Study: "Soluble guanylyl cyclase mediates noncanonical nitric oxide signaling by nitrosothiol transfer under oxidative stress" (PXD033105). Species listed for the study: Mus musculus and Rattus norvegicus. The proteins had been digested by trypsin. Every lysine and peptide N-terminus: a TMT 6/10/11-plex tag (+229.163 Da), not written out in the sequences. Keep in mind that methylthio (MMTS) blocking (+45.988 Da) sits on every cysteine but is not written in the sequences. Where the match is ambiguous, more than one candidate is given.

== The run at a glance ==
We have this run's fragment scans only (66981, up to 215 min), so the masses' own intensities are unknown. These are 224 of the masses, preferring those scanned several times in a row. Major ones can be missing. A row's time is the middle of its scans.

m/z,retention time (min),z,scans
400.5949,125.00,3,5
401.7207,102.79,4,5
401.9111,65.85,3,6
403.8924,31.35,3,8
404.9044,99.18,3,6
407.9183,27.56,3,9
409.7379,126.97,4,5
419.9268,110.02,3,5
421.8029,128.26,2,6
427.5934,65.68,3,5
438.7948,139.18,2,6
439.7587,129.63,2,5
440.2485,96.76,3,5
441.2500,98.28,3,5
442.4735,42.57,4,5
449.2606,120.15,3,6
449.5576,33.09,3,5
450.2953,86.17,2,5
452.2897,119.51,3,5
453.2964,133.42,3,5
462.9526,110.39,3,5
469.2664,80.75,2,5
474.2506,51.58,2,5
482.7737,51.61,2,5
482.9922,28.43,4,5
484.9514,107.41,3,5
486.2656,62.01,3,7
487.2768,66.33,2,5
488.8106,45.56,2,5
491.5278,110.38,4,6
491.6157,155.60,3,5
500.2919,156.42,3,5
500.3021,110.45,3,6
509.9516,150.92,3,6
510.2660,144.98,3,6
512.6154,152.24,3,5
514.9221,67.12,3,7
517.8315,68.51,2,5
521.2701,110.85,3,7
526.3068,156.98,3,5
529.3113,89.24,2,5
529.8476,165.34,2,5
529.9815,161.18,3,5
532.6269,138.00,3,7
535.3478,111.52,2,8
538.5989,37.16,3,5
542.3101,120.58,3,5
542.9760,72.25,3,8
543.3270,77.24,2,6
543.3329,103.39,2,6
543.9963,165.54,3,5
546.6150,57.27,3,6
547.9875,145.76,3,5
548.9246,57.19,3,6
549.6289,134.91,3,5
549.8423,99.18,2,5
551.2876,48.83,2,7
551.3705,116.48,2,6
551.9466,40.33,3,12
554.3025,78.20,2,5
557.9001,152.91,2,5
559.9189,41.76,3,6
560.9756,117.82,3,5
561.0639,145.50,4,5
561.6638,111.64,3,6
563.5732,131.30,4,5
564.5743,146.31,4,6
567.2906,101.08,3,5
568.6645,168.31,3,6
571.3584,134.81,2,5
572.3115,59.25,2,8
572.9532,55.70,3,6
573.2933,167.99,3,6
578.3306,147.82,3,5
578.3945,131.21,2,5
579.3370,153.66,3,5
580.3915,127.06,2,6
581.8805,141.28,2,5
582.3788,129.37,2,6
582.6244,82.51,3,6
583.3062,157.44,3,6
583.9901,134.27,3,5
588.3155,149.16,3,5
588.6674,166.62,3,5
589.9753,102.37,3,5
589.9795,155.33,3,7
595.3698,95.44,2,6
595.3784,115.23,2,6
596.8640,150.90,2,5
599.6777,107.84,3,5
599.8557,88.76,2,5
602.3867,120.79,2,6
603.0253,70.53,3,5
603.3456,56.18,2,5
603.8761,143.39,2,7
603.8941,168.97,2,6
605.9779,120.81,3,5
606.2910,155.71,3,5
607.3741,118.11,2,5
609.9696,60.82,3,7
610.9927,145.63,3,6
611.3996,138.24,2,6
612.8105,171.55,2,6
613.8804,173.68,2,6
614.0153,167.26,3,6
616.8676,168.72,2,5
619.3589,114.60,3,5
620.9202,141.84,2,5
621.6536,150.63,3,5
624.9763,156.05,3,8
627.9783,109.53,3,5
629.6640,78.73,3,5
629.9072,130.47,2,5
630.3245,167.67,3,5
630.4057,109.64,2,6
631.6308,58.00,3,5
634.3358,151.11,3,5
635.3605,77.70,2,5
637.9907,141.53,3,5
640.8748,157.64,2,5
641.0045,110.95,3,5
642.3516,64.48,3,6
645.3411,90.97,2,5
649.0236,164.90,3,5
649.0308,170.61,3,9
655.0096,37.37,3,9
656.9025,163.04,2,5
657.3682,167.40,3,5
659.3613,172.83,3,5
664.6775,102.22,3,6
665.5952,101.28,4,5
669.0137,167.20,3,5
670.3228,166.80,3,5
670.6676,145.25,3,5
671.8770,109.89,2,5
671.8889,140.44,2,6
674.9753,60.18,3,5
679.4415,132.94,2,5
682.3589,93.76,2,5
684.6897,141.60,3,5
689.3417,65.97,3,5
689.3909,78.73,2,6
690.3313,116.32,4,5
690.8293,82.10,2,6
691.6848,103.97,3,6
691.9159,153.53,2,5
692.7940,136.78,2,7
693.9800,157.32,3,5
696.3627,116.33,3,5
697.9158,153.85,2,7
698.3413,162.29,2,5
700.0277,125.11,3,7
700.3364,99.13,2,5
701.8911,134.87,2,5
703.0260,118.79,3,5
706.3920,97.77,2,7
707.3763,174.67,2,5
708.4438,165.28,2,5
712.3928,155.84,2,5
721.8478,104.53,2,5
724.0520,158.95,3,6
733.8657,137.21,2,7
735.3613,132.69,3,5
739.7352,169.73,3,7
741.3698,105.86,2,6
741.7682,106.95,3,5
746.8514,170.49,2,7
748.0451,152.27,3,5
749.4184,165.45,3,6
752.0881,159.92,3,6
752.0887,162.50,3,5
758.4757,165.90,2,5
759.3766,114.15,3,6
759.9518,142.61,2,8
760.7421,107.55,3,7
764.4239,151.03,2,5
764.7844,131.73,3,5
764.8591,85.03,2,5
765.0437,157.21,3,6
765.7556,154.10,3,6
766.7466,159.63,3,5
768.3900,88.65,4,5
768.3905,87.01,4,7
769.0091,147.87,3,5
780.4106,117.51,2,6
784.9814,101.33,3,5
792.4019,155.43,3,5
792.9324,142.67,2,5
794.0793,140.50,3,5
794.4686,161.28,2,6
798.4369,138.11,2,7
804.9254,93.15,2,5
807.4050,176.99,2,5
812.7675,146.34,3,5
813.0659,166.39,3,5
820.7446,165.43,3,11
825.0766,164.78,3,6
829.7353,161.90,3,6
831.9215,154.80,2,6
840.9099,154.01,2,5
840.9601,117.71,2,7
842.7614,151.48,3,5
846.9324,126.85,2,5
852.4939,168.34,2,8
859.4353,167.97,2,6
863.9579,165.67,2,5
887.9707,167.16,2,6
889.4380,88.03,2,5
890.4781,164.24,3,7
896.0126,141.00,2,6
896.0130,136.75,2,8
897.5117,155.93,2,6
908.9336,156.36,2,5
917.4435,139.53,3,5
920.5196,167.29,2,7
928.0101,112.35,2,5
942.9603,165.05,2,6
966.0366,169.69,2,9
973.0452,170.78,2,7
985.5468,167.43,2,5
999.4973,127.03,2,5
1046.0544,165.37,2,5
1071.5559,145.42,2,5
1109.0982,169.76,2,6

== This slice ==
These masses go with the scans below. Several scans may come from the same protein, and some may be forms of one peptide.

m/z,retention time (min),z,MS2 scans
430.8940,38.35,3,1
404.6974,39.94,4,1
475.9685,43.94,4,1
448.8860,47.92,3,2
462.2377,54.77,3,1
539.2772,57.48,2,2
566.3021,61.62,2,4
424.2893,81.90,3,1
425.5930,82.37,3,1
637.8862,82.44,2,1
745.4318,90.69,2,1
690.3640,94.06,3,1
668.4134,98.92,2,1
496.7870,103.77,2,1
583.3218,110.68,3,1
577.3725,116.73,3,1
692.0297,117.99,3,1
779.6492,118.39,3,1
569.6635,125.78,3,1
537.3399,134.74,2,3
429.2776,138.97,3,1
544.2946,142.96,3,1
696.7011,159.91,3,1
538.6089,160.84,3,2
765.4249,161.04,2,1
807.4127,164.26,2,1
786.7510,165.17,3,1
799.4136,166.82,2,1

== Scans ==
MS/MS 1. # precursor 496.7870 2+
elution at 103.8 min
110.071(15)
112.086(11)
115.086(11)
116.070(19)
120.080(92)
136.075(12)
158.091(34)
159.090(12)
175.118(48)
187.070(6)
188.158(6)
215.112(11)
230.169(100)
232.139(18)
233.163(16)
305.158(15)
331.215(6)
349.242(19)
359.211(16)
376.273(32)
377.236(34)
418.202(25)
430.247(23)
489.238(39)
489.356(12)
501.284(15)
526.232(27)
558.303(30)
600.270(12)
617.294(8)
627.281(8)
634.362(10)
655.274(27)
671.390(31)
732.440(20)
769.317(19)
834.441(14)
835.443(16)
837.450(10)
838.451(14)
Call: EAAGLFR (99%)
From: CCR4-NOT transcription complex subunit 11 (Cnot11, B0BNA9, Rattus norvegicus) (or a close relative)
Ion assignments: 230.17 -> whole tag; 120.08 -> Imm-F; 175.12 -> y(1); 158.09 -> y(1)-NH3; 671.39 -> b(5); 558.30 -> b(4); 430.25 -> b(2); 359.21 -> b(1); 305.16 -> y(2)-NH3; 501.28 -> b(3); 112.09 -> Imm-R-NH3; 634.36 -> y(6); 331.22 -> a(1)
Apparently also in the isolation window: FCENTQAGEGR (3+), giving 232.14 -> y(2); 418.20 -> y(4); 489.24 -> y(5); 526.23 -> b(2); 617.29 -> y(6); 655.27 -> b(3); 769.32 -> b(4)

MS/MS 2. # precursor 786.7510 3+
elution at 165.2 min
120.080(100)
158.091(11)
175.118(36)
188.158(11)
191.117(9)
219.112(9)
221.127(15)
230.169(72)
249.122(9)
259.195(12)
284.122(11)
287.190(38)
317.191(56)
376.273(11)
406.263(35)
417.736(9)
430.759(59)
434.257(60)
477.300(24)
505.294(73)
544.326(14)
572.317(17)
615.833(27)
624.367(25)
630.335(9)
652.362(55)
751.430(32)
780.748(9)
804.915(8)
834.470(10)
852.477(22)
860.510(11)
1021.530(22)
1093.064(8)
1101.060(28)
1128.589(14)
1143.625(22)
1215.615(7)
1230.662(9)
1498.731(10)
Call: GFAFVTFESPADAKDAAR (99%)
From: RNA binding motif protein, X-linked-like-1 (Rbmxl1, Q91VM5, Mus musculus) (or a close relative)
Ion assignments: 120.08 -> Imm-F; 505.29 -> b(3); 230.17 -> whole tag; 434.26 -> b(2); 430.76 -> y(6)^2; 317.19 -> y(3); 652.36 -> b(4); 287.19 -> b(1); 175.12 -> y(1); 406.26 -> a(2); 751.43 -> b(5); 615.83 -> y(10)^2; 624.37 -> a(4); 477.30 -> a(3); 1021.53 -> b(15)^2; 852.48 -> b(6); 1143.63 -> y(9); 572.32 -> y(9)^2; 221.13 -> internal TF-CO; 1128.59 -> b(8); 544.33 -> internal DAK; 259.20 -> a(1); 284.12 -> internal PAD; 158.09 -> y(1)-NH3; 860.51 -> y(6); 1498.73 -> b(12); 834.47 -> b(6)-H2O; 191.12 -> internal FA-CO; 219.11 -> internal FA; 249.12 -> internal TF; 1230.66 -> y(10); 780.75 -> precursor-H2O^3; 1215.62 -> b(9)

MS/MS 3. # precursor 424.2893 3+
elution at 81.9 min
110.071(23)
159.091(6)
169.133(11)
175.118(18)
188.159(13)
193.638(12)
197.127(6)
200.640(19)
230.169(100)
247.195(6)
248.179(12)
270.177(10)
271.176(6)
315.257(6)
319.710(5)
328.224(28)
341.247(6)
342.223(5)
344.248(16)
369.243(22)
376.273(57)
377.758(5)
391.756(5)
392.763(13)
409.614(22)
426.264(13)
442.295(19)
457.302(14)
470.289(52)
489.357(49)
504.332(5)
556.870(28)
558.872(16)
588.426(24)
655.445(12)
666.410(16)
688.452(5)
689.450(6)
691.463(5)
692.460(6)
Call: RTPVVLK (85%)
From: Ectonucleoside triphosphate diphosphohydrolase 5 (Entpd5, Q6P6S9, Rattus norvegicus)
Ion assignments: 230.17 -> whole tag; 376.27 -> y(1); 470.29 -> b(2)-NH3; 489.36 -> y(2); 588.43 -> y(3); 344.25 -> y(4)^2; 666.41 -> b(4)-NH3; 193.64 -> b(1)^2; 342.22 -> b(4)^2; 391.76 -> b(5)^2

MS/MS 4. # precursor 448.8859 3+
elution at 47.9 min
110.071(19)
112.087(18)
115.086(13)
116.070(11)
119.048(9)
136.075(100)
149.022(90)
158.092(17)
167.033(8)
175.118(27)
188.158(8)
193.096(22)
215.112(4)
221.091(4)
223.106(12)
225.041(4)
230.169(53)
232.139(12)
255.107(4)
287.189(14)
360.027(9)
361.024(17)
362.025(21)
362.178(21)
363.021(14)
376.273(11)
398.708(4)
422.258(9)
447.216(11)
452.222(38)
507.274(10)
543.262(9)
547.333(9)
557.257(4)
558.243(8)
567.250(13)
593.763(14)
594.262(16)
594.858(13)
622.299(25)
Call: GYGDRDGYGR (99%)
From: RNA binding motif protein, X-linked-like-1 (Rbmxl1, Q91VM5, Mus musculus) (or a close relative)
Ion assignments: 136.08 -> Imm-Y; 230.17 -> whole tag; 452.22 -> y(4); 175.12 -> y(1); 622.30 -> b(4); 193.10 -> internal YG-CO; 362.18 -> y(6)^2; 112.09 -> Imm-R-NH3; 158.09 -> y(1)-NH3; 287.19 -> b(1); 567.25 -> y(5); 232.14 -> y(2); 447.22 -> b(6)^2; 507.27 -> b(3); 422.26 -> a(2); 215.11 -> y(2)-NH3; 557.26 -> b(8)^2; 221.09 -> internal YG

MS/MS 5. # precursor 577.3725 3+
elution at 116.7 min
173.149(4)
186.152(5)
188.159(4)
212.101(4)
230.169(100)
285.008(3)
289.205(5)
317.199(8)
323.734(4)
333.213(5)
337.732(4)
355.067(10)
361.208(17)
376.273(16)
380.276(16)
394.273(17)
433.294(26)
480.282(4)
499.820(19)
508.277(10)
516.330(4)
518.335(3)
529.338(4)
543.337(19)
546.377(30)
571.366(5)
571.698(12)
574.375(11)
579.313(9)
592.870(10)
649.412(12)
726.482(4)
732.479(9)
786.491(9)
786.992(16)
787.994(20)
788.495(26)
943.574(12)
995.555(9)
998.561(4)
Call: SKLPNSVLGK (99%)
From: EH domain-containing protein 3 (Ehd3, Q8R491, Rattus norvegicus) (or a close relative)
Ion assignments: 230.17 -> whole tag; 546.38 -> y(3); 433.29 -> y(2); 543.34 -> b(6)^2; 499.82 -> b(5)^2; 394.27 -> b(3)^2; 376.27 -> y(1); 943.57 -> y(7); 571.70 -> precursor-NH3^3; 649.41 -> b(8)^2; 592.87 -> b(7)^2; 732.48 -> y(5); 317.20 -> b(1); 289.21 -> a(1); 571.37 -> precursor-H2O^3; 337.73 -> b(2)^2; 212.10 -> internal PN

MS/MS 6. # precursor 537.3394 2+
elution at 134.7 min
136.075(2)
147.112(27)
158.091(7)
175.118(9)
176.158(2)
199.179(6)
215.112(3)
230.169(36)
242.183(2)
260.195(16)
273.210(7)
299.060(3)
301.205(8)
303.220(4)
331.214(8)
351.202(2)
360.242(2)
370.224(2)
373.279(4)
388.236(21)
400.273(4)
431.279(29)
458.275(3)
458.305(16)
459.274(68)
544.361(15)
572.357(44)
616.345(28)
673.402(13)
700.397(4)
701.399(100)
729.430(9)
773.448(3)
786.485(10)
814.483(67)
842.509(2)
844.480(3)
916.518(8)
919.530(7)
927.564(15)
Call: no peptide assigned

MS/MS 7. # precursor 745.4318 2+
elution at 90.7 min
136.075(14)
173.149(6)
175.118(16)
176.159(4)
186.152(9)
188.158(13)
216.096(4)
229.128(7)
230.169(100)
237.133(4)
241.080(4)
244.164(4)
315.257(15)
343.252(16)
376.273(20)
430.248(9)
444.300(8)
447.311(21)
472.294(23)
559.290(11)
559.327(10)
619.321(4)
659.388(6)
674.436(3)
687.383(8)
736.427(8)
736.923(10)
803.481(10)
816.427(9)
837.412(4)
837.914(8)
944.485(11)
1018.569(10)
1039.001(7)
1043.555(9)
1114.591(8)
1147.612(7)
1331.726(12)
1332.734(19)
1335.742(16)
Call: IESQEQVAK (99%)
From: E3 ubiquitin-protein ligase TRIM56 (Trim56, A6J044, Rattus norvegicus)
Ion assignments: 230.17 -> whole tag; 472.29 -> b(2); 447.31 -> y(2); 376.27 -> y(1); 343.25 -> b(1); 315.26 -> a(1); 944.49 -> b(6); 736.92 -> precursor-NH3^2; 1018.57 -> y(7); 559.33 -> b(3); 803.48 -> y(5); 816.43 -> b(5); 1043.56 -> b(7); 736.43 -> precursor-H2O^2; 687.38 -> b(4); 1114.59 -> b(8); 444.30 -> a(2); 1147.61 -> y(8); 659.39 -> a(4); 216.10 -> internal SQ; 674.44 -> y(4)

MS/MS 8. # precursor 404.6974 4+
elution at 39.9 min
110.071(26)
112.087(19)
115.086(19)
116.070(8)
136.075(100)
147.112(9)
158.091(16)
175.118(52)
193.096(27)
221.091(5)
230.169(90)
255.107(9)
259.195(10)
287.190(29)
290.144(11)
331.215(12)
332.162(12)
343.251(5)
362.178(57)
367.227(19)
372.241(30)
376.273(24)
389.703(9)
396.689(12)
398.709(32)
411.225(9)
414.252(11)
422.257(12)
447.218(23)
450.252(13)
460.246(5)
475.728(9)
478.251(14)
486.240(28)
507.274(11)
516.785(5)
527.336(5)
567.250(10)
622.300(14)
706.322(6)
Against scan 4, the neutral mass is about 271.12 Da heavier. Recurring here: that scan's b(1), b(3), b(4), b(6)^2 and y(1).
Call: GYGDRDGYGRDR (99%)
From: RNA binding motif protein, X-linked-like-1 (Rbmxl1, Q91VM5, Mus musculus) (or a close relative)
Ion assignments: 136.08 -> Imm-Y; 230.17 -> whole tag; 362.18 -> y(6)^2; 175.12 -> y(1); 287.19 -> b(1); 486.24 -> y(4)-NH3; 193.10 -> internal YG-CO; 447.22 -> b(6)^2; 112.09 -> Imm-R-NH3; 158.09 -> y(1)-NH3; 622.30 -> b(4); 450.25 -> b(2); 422.26 -> a(2); 332.16 -> y(8)^3; 507.27 -> b(3); 290.14 -> y(2); 259.20 -> a(1); 475.73 -> b(7)^2; 389.70 -> b(5)^2; 706.32 -> y(6)-NH3; 221.09 -> internal YG

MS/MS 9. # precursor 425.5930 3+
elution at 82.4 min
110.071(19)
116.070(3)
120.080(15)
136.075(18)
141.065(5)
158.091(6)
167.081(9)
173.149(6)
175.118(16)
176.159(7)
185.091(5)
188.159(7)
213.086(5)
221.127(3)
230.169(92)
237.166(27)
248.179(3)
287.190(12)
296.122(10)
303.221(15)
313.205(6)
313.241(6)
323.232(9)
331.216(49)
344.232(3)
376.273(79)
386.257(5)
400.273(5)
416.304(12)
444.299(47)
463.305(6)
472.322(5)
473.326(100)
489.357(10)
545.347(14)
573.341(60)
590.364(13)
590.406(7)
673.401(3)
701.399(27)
Call: TLEQTPK (98%)
From: Ectonucleoside triphosphate diphosphohydrolase 5 (Entpd5, Q6P6S9, Rattus norvegicus)
Ion assignments: 473.33 -> y(2); 230.17 -> whole tag; 376.27 -> y(1); 573.34 -> b(3); 331.22 -> b(1); 444.30 -> b(2); 701.40 -> b(4); 237.17 -> y(2)^2; 303.22 -> a(1); 545.35 -> a(3); 416.30 -> a(2); 673.40 -> a(4)

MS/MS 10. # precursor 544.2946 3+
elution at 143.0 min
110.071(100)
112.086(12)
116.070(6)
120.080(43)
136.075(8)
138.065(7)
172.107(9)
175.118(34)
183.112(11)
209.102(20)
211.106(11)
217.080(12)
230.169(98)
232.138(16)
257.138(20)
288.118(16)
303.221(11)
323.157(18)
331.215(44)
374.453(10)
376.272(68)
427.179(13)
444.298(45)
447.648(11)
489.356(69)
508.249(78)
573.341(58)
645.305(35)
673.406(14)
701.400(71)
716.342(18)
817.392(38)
Call: TLEQITAHFEGR (99%)
From: Solute carrier family 2, facilitated glucose transporter member 8 (Slc2a8, Q9JJZ1, Rattus norvegicus)
Ion assignments: 110.07 -> Imm-H; 230.17 -> whole tag; 508.25 -> y(4); 701.40 -> b(4); 573.34 -> b(3); 444.30 -> b(2); 331.22 -> b(1); 120.08 -> Imm-F; 817.39 -> y(7); 645.31 -> y(5); 175.12 -> y(1); 209.10 -> internal AH; 323.16 -> y(5)^2; 716.34 -> y(6); 232.14 -> y(2); 673.41 -> a(4); 112.09 -> Imm-R-NH3; 303.22 -> a(1)

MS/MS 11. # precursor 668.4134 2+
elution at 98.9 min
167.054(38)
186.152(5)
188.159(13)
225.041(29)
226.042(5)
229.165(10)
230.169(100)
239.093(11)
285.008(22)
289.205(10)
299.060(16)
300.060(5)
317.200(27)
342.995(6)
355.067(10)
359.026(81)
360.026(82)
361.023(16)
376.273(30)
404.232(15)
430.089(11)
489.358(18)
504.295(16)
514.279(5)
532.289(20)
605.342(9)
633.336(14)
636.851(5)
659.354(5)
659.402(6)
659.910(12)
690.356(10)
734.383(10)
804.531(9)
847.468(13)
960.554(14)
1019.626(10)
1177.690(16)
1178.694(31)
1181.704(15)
Call: SSQTTLLK (99%)
From: Receptor expression-enhancing protein 6 (Reep6, Q5XI60, Rattus norvegicus)
Ion assignments: 230.17 -> whole tag; 376.27 -> y(1); 317.20 -> b(1); 532.29 -> b(3); 489.36 -> y(2); 504.30 -> a(3); 404.23 -> b(2); 960.55 -> b(7); 633.34 -> b(4); 847.47 -> b(6); 1019.63 -> y(7); 289.21 -> a(1); 734.38 -> b(5); 605.34 -> a(4); 804.53 -> y(5); 659.40 -> precursor-H2O^2; 514.28 -> b(3)-H2O

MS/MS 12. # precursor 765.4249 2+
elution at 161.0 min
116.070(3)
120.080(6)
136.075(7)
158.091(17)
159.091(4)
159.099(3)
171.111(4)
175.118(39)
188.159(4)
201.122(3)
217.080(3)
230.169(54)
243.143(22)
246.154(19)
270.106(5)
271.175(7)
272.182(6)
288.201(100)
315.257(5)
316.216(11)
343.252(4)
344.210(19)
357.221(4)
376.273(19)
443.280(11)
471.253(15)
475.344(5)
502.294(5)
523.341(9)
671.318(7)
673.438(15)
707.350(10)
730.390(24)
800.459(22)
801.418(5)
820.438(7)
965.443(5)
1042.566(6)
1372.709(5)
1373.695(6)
Call: NVATDALGALEAR (99%)
From: Receptor expression-enhancing protein 6 (Reep6, Q5XI60, Rattus norvegicus)
Ion assignments: 230.17 -> whole tag; 175.12 -> y(1); 730.39 -> b(5); 800.46 -> y(8); 344.21 -> b(1); 246.15 -> y(2); 158.09 -> y(1)-NH3; 471.25 -> y(4)-NH3; 443.28 -> b(2); 316.22 -> a(1); 1042.57 -> b(9); 801.42 -> b(6)

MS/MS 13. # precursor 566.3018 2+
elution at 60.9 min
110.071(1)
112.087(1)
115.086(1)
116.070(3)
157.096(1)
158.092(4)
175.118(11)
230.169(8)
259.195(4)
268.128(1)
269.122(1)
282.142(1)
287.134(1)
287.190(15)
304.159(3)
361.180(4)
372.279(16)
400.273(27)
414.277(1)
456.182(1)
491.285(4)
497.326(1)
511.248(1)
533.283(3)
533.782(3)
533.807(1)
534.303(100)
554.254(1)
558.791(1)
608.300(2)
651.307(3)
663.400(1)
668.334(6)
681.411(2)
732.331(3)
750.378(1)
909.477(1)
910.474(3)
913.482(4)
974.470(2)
Call: GLPPSM[+15.9949]ER (99%)
From: RNA binding motif protein, X-linked-like-1 (Rbmxl1, Q91VM5, Mus musculus) (or a close relative)
Ion assignments: 534.30 -> precursor-CH4SO^2; 400.27 -> b(2); 372.28 -> a(2); 287.19 -> b(1); 175.12 -> y(1); 230.17 -> whole tag; 668.33 -> y(6)-CH4SO; 259.20 -> a(1); 158.09 -> y(1)-NH3; 304.16 -> y(2); 732.33 -> y(6); 681.41 -> b(5); 663.40 -> b(5)-H2O; 497.33 -> b(3); 282.14 -> internal PPS; 112.09 -> Imm-R-NH3; 287.13 -> y(2)-NH3

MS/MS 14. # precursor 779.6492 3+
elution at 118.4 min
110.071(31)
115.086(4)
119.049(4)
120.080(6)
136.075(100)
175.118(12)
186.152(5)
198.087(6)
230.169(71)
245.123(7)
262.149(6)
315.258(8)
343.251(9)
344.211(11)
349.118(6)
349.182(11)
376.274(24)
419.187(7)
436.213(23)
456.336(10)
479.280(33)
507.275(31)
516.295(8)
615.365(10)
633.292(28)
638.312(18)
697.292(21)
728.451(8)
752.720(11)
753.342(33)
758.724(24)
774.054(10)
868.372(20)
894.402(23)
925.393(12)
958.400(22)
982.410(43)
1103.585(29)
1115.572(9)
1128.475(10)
Call: GGYMDDGGYSM[+15.9949]NFNM[+15.9949]SSSR (99%)
From: RNA binding motif protein, X-linked-like-1 (Rbmxl1, Q91VM5, Mus musculus) (or a close relative)
Ion assignments: 136.08 -> Imm-Y; 230.17 -> whole tag; 982.41 -> b(8); 479.28 -> a(3); 753.34 -> b(5); 507.28 -> b(3); 633.29 -> y(6)-CH4SO; 436.21 -> y(4); 894.40 -> y(8)-CH4SO; 958.40 -> y(8); 697.29 -> y(6); 868.37 -> b(6); 638.31 -> b(4); 175.12 -> y(1); 925.39 -> b(7); 344.21 -> b(2); 349.18 -> y(3); 1128.48 -> y(10)-CH4SO; 245.12 -> y(2)-NH3; 419.19 -> y(4)-NH3; 120.08 -> Imm-F; 349.12 -> internal SM[+15.9949]N; 262.15 -> y(2)

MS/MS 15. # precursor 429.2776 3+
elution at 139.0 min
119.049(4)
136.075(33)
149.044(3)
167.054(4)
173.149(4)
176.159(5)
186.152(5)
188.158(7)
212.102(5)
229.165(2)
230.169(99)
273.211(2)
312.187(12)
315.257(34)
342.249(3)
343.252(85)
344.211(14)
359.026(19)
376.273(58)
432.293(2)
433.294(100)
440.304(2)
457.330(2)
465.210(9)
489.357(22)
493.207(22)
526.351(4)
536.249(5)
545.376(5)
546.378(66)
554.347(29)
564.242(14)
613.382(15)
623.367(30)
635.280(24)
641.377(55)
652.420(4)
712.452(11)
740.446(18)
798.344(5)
Compared with scan 5, this peptide measures about 444.28 Da lighter. Recurring here: scan 5's y(1), y(2) and y(3).
Call: LPNSVLGK (99%)
From: EH domain-containing protein 3 (Ehd3, Q8R491, Rattus norvegicus) (or a close relative)
Ion assignments: 433.29 -> y(2); 230.17 -> whole tag; 343.25 -> b(1); 546.38 -> y(3); 376.27 -> y(1); 641.38 -> b(4); 315.26 -> a(1); 623.37 -> b(4)-H2O; 554.35 -> b(3); 740.45 -> b(5); 613.38 -> a(4); 712.45 -> a(5); 212.10 -> internal PN; 526.35 -> a(3); 440.30 -> b(2)
Apparently also in the isolation window: NCAAYLK (3+), giving 489.36 -> y(2); 493.21 -> b(2); 564.24 -> b(3); 635.28 -> b(4); 652.42 -> y(3); 798.34 -> b(5)

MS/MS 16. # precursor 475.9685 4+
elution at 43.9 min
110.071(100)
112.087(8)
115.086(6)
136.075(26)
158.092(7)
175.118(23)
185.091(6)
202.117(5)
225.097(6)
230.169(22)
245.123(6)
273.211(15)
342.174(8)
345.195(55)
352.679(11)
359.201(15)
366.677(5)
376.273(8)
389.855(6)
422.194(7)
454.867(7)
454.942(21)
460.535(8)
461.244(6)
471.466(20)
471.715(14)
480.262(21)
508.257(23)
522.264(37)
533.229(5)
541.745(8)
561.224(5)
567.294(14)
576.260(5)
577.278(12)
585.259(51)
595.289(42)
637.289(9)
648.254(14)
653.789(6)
Call: DYSHSSSRDDYPSR (99%)
From: RNA binding motif protein, X-linked-like-1 (Rbmxl1, Q91VM5, Mus musculus) (or a close relative)
Ion assignments: 110.07 -> Imm-H; 345.20 -> b(1); 585.26 -> y(10)^2; 595.29 -> b(3); 522.26 -> y(4); 136.08 -> Imm-Y; 175.12 -> y(1); 508.26 -> b(2); 230.17 -> whole tag; 480.26 -> a(2); 471.47 -> precursor-H2O^4; 359.20 -> y(3); 567.29 -> a(3); 471.72 -> precursor-NH3^4; 577.28 -> b(3)-H2O; 637.29 -> y(5); 460.54 -> b(10)^3; 342.17 -> y(3)-NH3; 541.75 -> y(9)^2; 112.09 -> Imm-R-NH3; 158.09 -> y(1)-NH3; 422.19 -> b(9)^3; 225.10 -> internal SH; 245.12 -> y(2)-NH3; 653.79 -> y(11)^2; 185.09 -> internal PS; 533.23 -> y(9)-NH3^2; 366.68 -> b(4)^2

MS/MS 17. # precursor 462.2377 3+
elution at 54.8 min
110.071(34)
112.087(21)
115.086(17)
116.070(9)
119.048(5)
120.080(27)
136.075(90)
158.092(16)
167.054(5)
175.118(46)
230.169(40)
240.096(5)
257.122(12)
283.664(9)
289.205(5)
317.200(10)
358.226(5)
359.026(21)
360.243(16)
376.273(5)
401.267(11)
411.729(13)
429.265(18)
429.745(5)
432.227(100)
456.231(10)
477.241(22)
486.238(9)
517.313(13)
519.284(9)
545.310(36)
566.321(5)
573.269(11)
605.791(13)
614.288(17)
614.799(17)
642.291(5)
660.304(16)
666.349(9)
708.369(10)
Call: SDLYSSGRDR (98%)
From: RNA binding motif protein, X-linked-like-1 (Rbmxl1, Q91VM5, Mus musculus) (or a close relative)
Ion assignments: 432.23 -> b(2); 136.08 -> Imm-Y; 175.12 -> y(1); 230.17 -> whole tag; 545.31 -> b(3); 477.24 -> y(8)^2; 112.09 -> Imm-R-NH3; 660.30 -> y(6)-NH3; 158.09 -> y(1)-NH3; 517.31 -> a(3); 605.79 -> b(9)^2; 573.27 -> y(5)-NH3; 317.20 -> b(1); 708.37 -> b(4); 456.23 -> precursor-H2O^3; 486.24 -> y(4)-NH3; 289.21 -> a(1)

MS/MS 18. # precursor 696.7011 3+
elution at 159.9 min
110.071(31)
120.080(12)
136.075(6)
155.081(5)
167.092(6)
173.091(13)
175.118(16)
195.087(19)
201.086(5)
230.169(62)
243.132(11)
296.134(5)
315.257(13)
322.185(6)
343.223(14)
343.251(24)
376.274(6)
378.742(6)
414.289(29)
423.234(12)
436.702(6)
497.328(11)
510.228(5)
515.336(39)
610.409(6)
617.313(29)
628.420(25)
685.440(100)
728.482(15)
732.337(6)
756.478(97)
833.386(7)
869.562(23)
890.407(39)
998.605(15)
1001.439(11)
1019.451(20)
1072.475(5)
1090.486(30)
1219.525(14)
Call: LATLGALEAEGTDGHTFR (99%)
From: Ectonucleoside triphosphate diphosphohydrolase 5 (Entpd5, Q6P6S9, Rattus norvegicus)
Ion assignments: 685.44 -> b(5); 756.48 -> b(6); 230.17 -> whole tag; 890.41 -> y(8); 515.34 -> b(3); 110.07 -> Imm-H; 1090.49 -> y(10); 617.31 -> y(5); 414.29 -> b(2); 628.42 -> b(4); 343.25 -> b(1); 869.56 -> b(7); 1019.45 -> y(9); 195.09 -> internal GH; 175.12 -> y(1); 728.48 -> a(6); 998.61 -> b(8); 1219.53 -> y(11); 315.26 -> a(1); 173.09 -> internal AT; 120.08 -> Imm-F; 423.23 -> y(3); 497.33 -> b(3)-H2O; 1001.44 -> y(9)-H2O; 243.13 -> internal LE; 833.39 -> y(7); 732.34 -> y(6); 436.70 -> y(8)-H2O^2; 167.09 -> internal GH-CO; 610.41 -> b(4)-H2O; 322.19 -> y(2); 201.09 -> internal EA; 296.13 -> internal GHT; 510.23 -> y(9)^2; 1072.48 -> y(10)-H2O; 155.08 -> internal AT-H2O

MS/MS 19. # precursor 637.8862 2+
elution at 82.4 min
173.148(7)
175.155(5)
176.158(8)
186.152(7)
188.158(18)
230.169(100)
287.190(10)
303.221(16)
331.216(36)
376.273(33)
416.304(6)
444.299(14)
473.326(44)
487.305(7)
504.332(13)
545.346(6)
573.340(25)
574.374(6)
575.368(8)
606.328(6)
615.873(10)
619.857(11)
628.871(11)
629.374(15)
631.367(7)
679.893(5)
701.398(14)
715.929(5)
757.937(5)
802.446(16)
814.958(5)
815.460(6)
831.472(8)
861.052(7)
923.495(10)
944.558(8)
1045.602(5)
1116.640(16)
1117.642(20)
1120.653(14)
The same neutral mass as scan 9, at another charge and at about the same time. Shared peaks include that scan's b(1), b(2), b(3), b(4), y(1) and y(2).
Call: TLEQTPK (99%)
From: Ectonucleoside triphosphate diphosphohydrolase 5 (Entpd5, Q6P6S9, Rattus norvegicus)
Ion assignments: 230.17 -> whole tag; 473.33 -> y(2); 331.22 -> b(1); 376.27 -> y(1); 573.34 -> b(3); 802.45 -> b(5); 303.22 -> a(1); 629.37 -> precursor-NH3^2; 444.30 -> b(2); 701.40 -> b(4); 831.47 -> y(5); 944.56 -> y(6); 545.35 -> a(3); 416.30 -> a(2); 574.37 -> y(3)

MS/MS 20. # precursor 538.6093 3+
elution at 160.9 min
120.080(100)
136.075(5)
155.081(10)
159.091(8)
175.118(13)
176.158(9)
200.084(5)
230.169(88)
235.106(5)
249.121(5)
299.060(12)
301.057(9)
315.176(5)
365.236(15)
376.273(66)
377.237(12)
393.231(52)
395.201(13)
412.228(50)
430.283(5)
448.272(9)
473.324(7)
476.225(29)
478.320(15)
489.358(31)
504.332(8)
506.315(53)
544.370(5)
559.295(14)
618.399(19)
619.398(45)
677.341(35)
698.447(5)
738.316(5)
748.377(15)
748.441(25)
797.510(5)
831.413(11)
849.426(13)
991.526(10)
Call: YLLEQDFPGM[+15.9949]R (99%)
From: EH domain-containing protein 3 (Ehd3, Q8R491, Rattus norvegicus) (or a close relative)
Ion assignments: 120.08 -> Imm-F; 230.17 -> whole tag; 506.32 -> b(2); 393.23 -> b(1); 412.23 -> y(4)-CH4SO; 619.40 -> b(3); 476.23 -> y(4); 748.44 -> b(4); 365.24 -> a(1); 478.32 -> a(2); 559.30 -> y(5)-CH4SO; 175.12 -> y(1); 991.53 -> b(6); 155.08 -> internal PG; 738.32 -> y(6); 136.08 -> Imm-Y; 315.18 -> y(3)-CH4SO

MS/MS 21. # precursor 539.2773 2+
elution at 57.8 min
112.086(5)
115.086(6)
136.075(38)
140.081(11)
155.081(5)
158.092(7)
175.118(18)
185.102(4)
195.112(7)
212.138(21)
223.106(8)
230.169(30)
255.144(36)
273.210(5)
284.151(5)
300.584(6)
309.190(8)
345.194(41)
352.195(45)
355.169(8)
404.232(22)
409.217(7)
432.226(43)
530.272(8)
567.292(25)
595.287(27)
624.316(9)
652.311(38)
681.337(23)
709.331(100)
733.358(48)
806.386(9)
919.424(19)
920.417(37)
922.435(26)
Call: DSYGGPPR (99%)
From: RNA binding motif protein, X-linked-like-1 (Rbmxl1, Q91VM5, Mus musculus) (or a close relative)
Ion assignments: 709.33 -> b(5); 733.36 -> y(7); 352.20 -> y(3)-NH3; 432.23 -> b(2); 345.19 -> b(1); 652.31 -> b(4); 136.08 -> Imm-Y; 255.14 -> y(2)-NH3; 230.17 -> whole tag; 595.29 -> b(3); 567.29 -> a(3); 681.34 -> a(5); 404.23 -> a(2); 175.12 -> y(1); 806.39 -> b(6); 624.32 -> a(4); 530.27 -> precursor-H2O^2; 409.22 -> y(4)-NH3; 195.11 -> internal PP; 158.09 -> y(1)-NH3; 155.08 -> internal GP; 112.09 -> Imm-R-NH3

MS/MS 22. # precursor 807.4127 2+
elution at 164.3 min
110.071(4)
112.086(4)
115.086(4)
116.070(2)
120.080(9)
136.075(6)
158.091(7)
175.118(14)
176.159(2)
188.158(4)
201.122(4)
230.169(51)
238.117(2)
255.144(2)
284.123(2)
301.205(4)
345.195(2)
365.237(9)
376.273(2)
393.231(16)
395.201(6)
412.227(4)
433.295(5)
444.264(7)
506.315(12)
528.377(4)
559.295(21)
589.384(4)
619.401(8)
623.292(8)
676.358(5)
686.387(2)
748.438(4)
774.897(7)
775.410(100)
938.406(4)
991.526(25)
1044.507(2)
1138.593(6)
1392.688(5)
Same neutral mass as scan 20, in a different charge state, but 3 min later. The peaks in common include that scan's b(1), b(2), b(3), b(4), b(6) and y(1).
Call: YLLEQDFPGM[+15.9949]R (99%)
From: EH domain-containing protein 3 (Ehd3, Q8R491, Rattus norvegicus) (or a close relative)
Ion assignments: 775.41 -> precursor-CH4SO^2; 230.17 -> whole tag; 991.53 -> b(6); 559.30 -> y(5)-CH4SO; 393.23 -> b(1); 175.12 -> y(1); 506.32 -> b(2); 365.24 -> a(1); 120.08 -> Imm-F; 623.29 -> y(5); 619.40 -> b(3); 158.09 -> y(1)-NH3; 136.08 -> Imm-Y; 1138.59 -> b(7); 412.23 -> y(4)-CH4SO; 748.44 -> b(4); 112.09 -> Imm-R-NH3; 1044.51 -> y(9)-CH4SO

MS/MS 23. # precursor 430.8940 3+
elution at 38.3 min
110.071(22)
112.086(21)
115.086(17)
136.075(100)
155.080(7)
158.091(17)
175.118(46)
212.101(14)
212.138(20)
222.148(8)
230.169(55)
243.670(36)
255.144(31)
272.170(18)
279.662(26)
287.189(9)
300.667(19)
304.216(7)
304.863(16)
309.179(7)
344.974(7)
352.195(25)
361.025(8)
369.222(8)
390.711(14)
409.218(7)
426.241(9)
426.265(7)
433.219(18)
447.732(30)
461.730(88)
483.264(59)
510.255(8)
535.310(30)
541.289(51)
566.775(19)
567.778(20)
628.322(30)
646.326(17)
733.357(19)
Call: GRDSYGGPPR (99%)
From: RNA binding motif protein, X-linked-like-1 (Rbmxl1, Q91VM5, Mus musculus) (or a close relative)
Ion assignments: 136.08 -> Imm-Y; 461.73 -> b(7)^2; 483.26 -> y(5); 230.17 -> whole tag; 541.29 -> b(3)-NH3; 175.12 -> y(1); 255.14 -> y(2)-NH3; 628.32 -> b(4)-NH3; 279.66 -> b(3)^2; 352.20 -> y(3)-NH3; 112.09 -> Imm-R-NH3; 733.36 -> y(7); 433.22 -> b(6)^2; 272.17 -> y(2); 646.33 -> y(6); 158.09 -> y(1)-NH3; 212.10 -> internal GGP; 426.24 -> y(4); 287.19 -> b(1); 369.22 -> y(3); 222.15 -> b(2)^2; 510.26 -> b(8)^2; 426.27 -> b(2)-NH3; 155.08 -> internal GP; 409.22 -> y(4)-NH3

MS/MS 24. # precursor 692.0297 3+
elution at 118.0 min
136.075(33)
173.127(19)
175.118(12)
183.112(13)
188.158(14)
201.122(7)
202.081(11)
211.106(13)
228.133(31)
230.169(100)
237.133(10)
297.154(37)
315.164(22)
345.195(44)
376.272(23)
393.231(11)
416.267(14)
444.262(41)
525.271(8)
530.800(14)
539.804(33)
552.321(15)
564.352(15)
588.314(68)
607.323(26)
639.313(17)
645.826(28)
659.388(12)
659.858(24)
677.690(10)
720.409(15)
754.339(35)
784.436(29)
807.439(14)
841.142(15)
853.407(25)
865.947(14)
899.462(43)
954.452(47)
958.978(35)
Call: DVYLSPRDDGYSTK (99%)
From: RNA binding motif protein, X-linked-like-1 (Rbmxl1, Q91VM5, Mus musculus) (or a close relative)
Ion assignments: 230.17 -> whole tag; 588.31 -> b(8)^2; 345.20 -> b(1); 899.46 -> y(6); 444.26 -> b(2); 136.08 -> Imm-Y; 784.44 -> y(5); 645.83 -> b(9)^2; 607.32 -> b(3); 376.27 -> y(1); 173.13 -> internal LS-CO; 564.35 -> y(3); 720.41 -> b(4); 530.80 -> b(7)^2; 416.27 -> a(2); 807.44 -> b(5); 183.11 -> internal LS-H2O; 201.12 -> internal LS

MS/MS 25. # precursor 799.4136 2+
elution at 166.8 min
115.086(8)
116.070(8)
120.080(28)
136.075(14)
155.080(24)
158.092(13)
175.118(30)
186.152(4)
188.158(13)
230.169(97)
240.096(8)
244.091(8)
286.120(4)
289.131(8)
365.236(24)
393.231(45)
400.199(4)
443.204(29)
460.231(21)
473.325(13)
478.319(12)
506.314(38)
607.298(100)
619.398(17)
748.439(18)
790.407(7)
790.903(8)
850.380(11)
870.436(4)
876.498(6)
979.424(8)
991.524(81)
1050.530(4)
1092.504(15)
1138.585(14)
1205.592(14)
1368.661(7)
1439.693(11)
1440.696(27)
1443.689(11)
Compared with scan 20, this peptide measures about 15.99 Da lighter. Recurring here: that scan's b(1), b(2), b(3), b(4), b(6) and y(1). Moved by the same mass: that scan's y(4) to 460.23.
Call: YLLEQDFPGMR (99%)
From: EH domain-containing protein 3 (Ehd3, Q8R491, Rattus norvegicus) (or a close relative)
Ion assignments: 607.30 -> y(5); 230.17 -> whole tag; 991.52 -> b(6); 393.23 -> b(1); 506.31 -> b(2); 175.12 -> y(1); 443.20 -> y(4)-NH3; 120.08 -> Imm-F; 365.24 -> a(1); 155.08 -> internal PG; 460.23 -> y(4); 748.44 -> b(4); 619.40 -> b(3); 1092.50 -> y(9); 136.08 -> Imm-Y; 1205.59 -> y(10); 1138.59 -> b(7); 158.09 -> y(1)-NH3; 478.32 -> a(2); 850.38 -> y(7); 289.13 -> y(2)-NH3; 979.42 -> y(8); 244.09 -> internal QD; 790.90 -> precursor-NH3^2; 790.41 -> precursor-H2O^2; 876.50 -> b(5); 286.12 -> internal PGM

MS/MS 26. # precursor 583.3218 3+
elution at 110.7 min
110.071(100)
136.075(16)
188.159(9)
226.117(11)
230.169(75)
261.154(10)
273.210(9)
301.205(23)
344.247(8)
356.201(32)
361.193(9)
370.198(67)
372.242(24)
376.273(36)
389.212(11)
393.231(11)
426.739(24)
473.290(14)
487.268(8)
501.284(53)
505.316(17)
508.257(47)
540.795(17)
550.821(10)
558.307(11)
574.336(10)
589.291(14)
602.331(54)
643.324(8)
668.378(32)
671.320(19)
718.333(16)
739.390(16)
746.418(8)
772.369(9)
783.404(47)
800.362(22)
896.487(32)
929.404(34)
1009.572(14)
Call: AAETHLIDYEK (99%)
From: Ectonucleoside triphosphate diphosphohydrolase 5 (Entpd5, Q6P6S9, Rattus norvegicus)
Ion assignments: 110.07 -> Imm-H; 230.17 -> whole tag; 370.20 -> b(5)^2; 602.33 -> b(4); 501.28 -> b(3); 783.40 -> y(4); 376.27 -> y(1); 668.38 -> y(3); 896.49 -> y(5); 426.74 -> b(6)^2; 372.24 -> b(2); 301.21 -> b(1); 540.80 -> b(8)^2; 505.32 -> y(2); 739.39 -> b(5); 136.08 -> Imm-Y; 473.29 -> a(3); 1009.57 -> y(6); 574.34 -> a(4); 273.21 -> a(1); 361.19 -> b(5)-H2O^2; 344.25 -> a(2)

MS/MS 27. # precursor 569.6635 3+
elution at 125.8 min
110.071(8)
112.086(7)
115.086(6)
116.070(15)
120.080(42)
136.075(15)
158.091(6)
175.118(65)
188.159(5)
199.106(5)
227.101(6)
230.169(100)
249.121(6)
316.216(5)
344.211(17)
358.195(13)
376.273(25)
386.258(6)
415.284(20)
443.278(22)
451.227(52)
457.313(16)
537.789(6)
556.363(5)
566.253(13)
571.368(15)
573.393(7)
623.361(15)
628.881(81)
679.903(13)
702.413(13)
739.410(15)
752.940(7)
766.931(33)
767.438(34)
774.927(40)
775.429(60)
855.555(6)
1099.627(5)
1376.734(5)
Call: GGVLKVEDFER (99%)
From: Ectonucleoside triphosphate diphosphohydrolase 5 (Entpd5, Q6P6S9, Rattus norvegicus)
Ion assignments: 230.17 -> whole tag; 628.88 -> b(8)^2; 175.12 -> y(1); 451.23 -> y(3); 120.08 -> Imm-F; 767.44 -> b(10)^2 isotope; 766.93 -> b(10)^2; 443.28 -> b(3); 415.28 -> a(3); 344.21 -> b(2); 457.31 -> b(5)^2; 571.37 -> b(7)^2; 702.41 -> b(9)^2; 566.25 -> y(4); 112.09 -> Imm-R-NH3; 158.09 -> y(1)-NH3; 556.36 -> b(4); 316.22 -> a(2)

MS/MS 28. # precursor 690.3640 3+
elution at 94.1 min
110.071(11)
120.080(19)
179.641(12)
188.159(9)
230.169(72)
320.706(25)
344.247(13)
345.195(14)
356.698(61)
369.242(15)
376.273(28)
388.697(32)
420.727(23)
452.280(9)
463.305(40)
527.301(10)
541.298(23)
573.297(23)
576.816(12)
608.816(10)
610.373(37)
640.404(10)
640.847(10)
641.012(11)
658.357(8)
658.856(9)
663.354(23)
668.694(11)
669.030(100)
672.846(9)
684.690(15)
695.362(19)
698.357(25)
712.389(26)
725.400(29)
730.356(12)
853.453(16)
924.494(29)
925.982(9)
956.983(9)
Call: RM[+15.9949]QDQLQAQDFSK (99%)
From: EH domain-containing protein 3 (Ehd3, Q8R491, Rattus norvegicus)
Ion assignments: 669.03 -> precursor-CH4SO^3; 230.17 -> whole tag; 463.31 -> y(2); 610.37 -> y(3); 388.70 -> b(4)^2; 725.40 -> y(4); 924.49 -> y(6); 376.27 -> y(1); 712.39 -> b(4)-CH4SO; 573.30 -> b(7)^2; 120.08 -> Imm-F; 853.45 -> y(5); 684.69 -> precursor-NH3^3; 730.36 -> b(10)^2; 608.82 -> b(8)^2; 672.85 -> b(9)^2

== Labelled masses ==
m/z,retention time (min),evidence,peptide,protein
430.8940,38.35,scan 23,GRDSYGGPPR,Rbmxl1 (or a close relative)
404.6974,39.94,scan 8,GYGDRDGYGRDR,Rbmxl1 (or a close relative)
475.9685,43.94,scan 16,DYSHSSSRDDYPSR,Rbmxl1 (or a close relative)
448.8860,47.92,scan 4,GYGDRDGYGR,Rbmxl1 (or a close relative)
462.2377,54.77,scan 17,SDLYSSGRDR,Rbmxl1 (or a close relative)
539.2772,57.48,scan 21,DSYGGPPR,Rbmxl1 (or a close relative)
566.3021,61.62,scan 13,GLPPSM[+15.9949]ER,Rbmxl1 (or a close relative)
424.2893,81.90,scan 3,RTPVVLK,Entpd5
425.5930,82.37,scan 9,TLEQTPK,Entpd5
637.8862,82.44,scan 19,TLEQTPK,Entpd5
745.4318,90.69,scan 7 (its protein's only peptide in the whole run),IESQEQVAK,Trim56 (rests on one peptide)
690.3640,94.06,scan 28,RM[+15.9949]QDQLQAQDFSK,Ehd3
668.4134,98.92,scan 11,SSQTTLLK,Reep6
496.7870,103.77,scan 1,EAAGLFR,Cnot11 (or a close relative)
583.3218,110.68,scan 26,AAETHLIDYEK,Entpd5
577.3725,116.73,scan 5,SKLPNSVLGK,Ehd3 (or a close relative)
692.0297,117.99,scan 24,DVYLSPRDDGYSTK,Rbmxl1 (or a close relative)
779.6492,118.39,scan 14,GGYMDDGGYSM[+15.9949]NFNM[+15.9949]SSSR,Rbmxl1 (or a close relative)
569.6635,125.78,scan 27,GGVLKVEDFER,Entpd5
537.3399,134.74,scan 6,not assigned,-
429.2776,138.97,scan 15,LPNSVLGK,Ehd3 (or a close relative)
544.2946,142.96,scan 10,TLEQITAHFEGR,Slc2a8
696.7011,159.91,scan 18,LATLGALEAEGTDGHTFR,Entpd5
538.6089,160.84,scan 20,YLLEQDFPGM[+15.9949]R,Ehd3 (or a close relative)
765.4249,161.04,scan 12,NVATDALGALEAR,Reep6
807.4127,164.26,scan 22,YLLEQDFPGM[+15.9949]R,Ehd3 (or a close relative)
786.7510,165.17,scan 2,GFAFVTFESPADAKDAAR,Rbmxl1 (or a close relative)
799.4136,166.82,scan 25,YLLEQDFPGMR,Ehd3 (or a close relative)

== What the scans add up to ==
- Scans 2, 4, 8, 13, 14, 16, 17, 21, 23 and 24: 10 peptides of RNA binding motif protein, X-linked-like-1 (Rbmxl1, Q91VM5, Mus musculus). These scans cover residues 50-67, 123-141, 183-192, 201-214, 242-267, 329-338 and 345-352 of its 388 residues. Each could also come from a close relative.
- Scans 3, 9, 18, 19, 26 and 27: 5 peptides of Ectonucleoside triphosphate diphosphohydrolase 5 (Entpd5, Q6P6S9, Rattus norvegicus). These scans cover residues 121-127, 215-221, 251-268 and 335-356 of its 427 residues.
- Scans 5, 15, 20, 22, 25 and 28: 4 peptides of EH domain-containing protein 3 (Ehd3, Q8R491, Rattus norvegicus). These scans cover residues 77-87, 358-370 and 474-483 of its 535 residues. 3 of the peptides could also come from a close relative.
- Scans 11 and 12: 2 peptides of Receptor expression-enhancing protein 6 (Reep6, Q5XI60, Rattus norvegicus). These scans cover residues 16-28 and 202-209 of its 211 residues.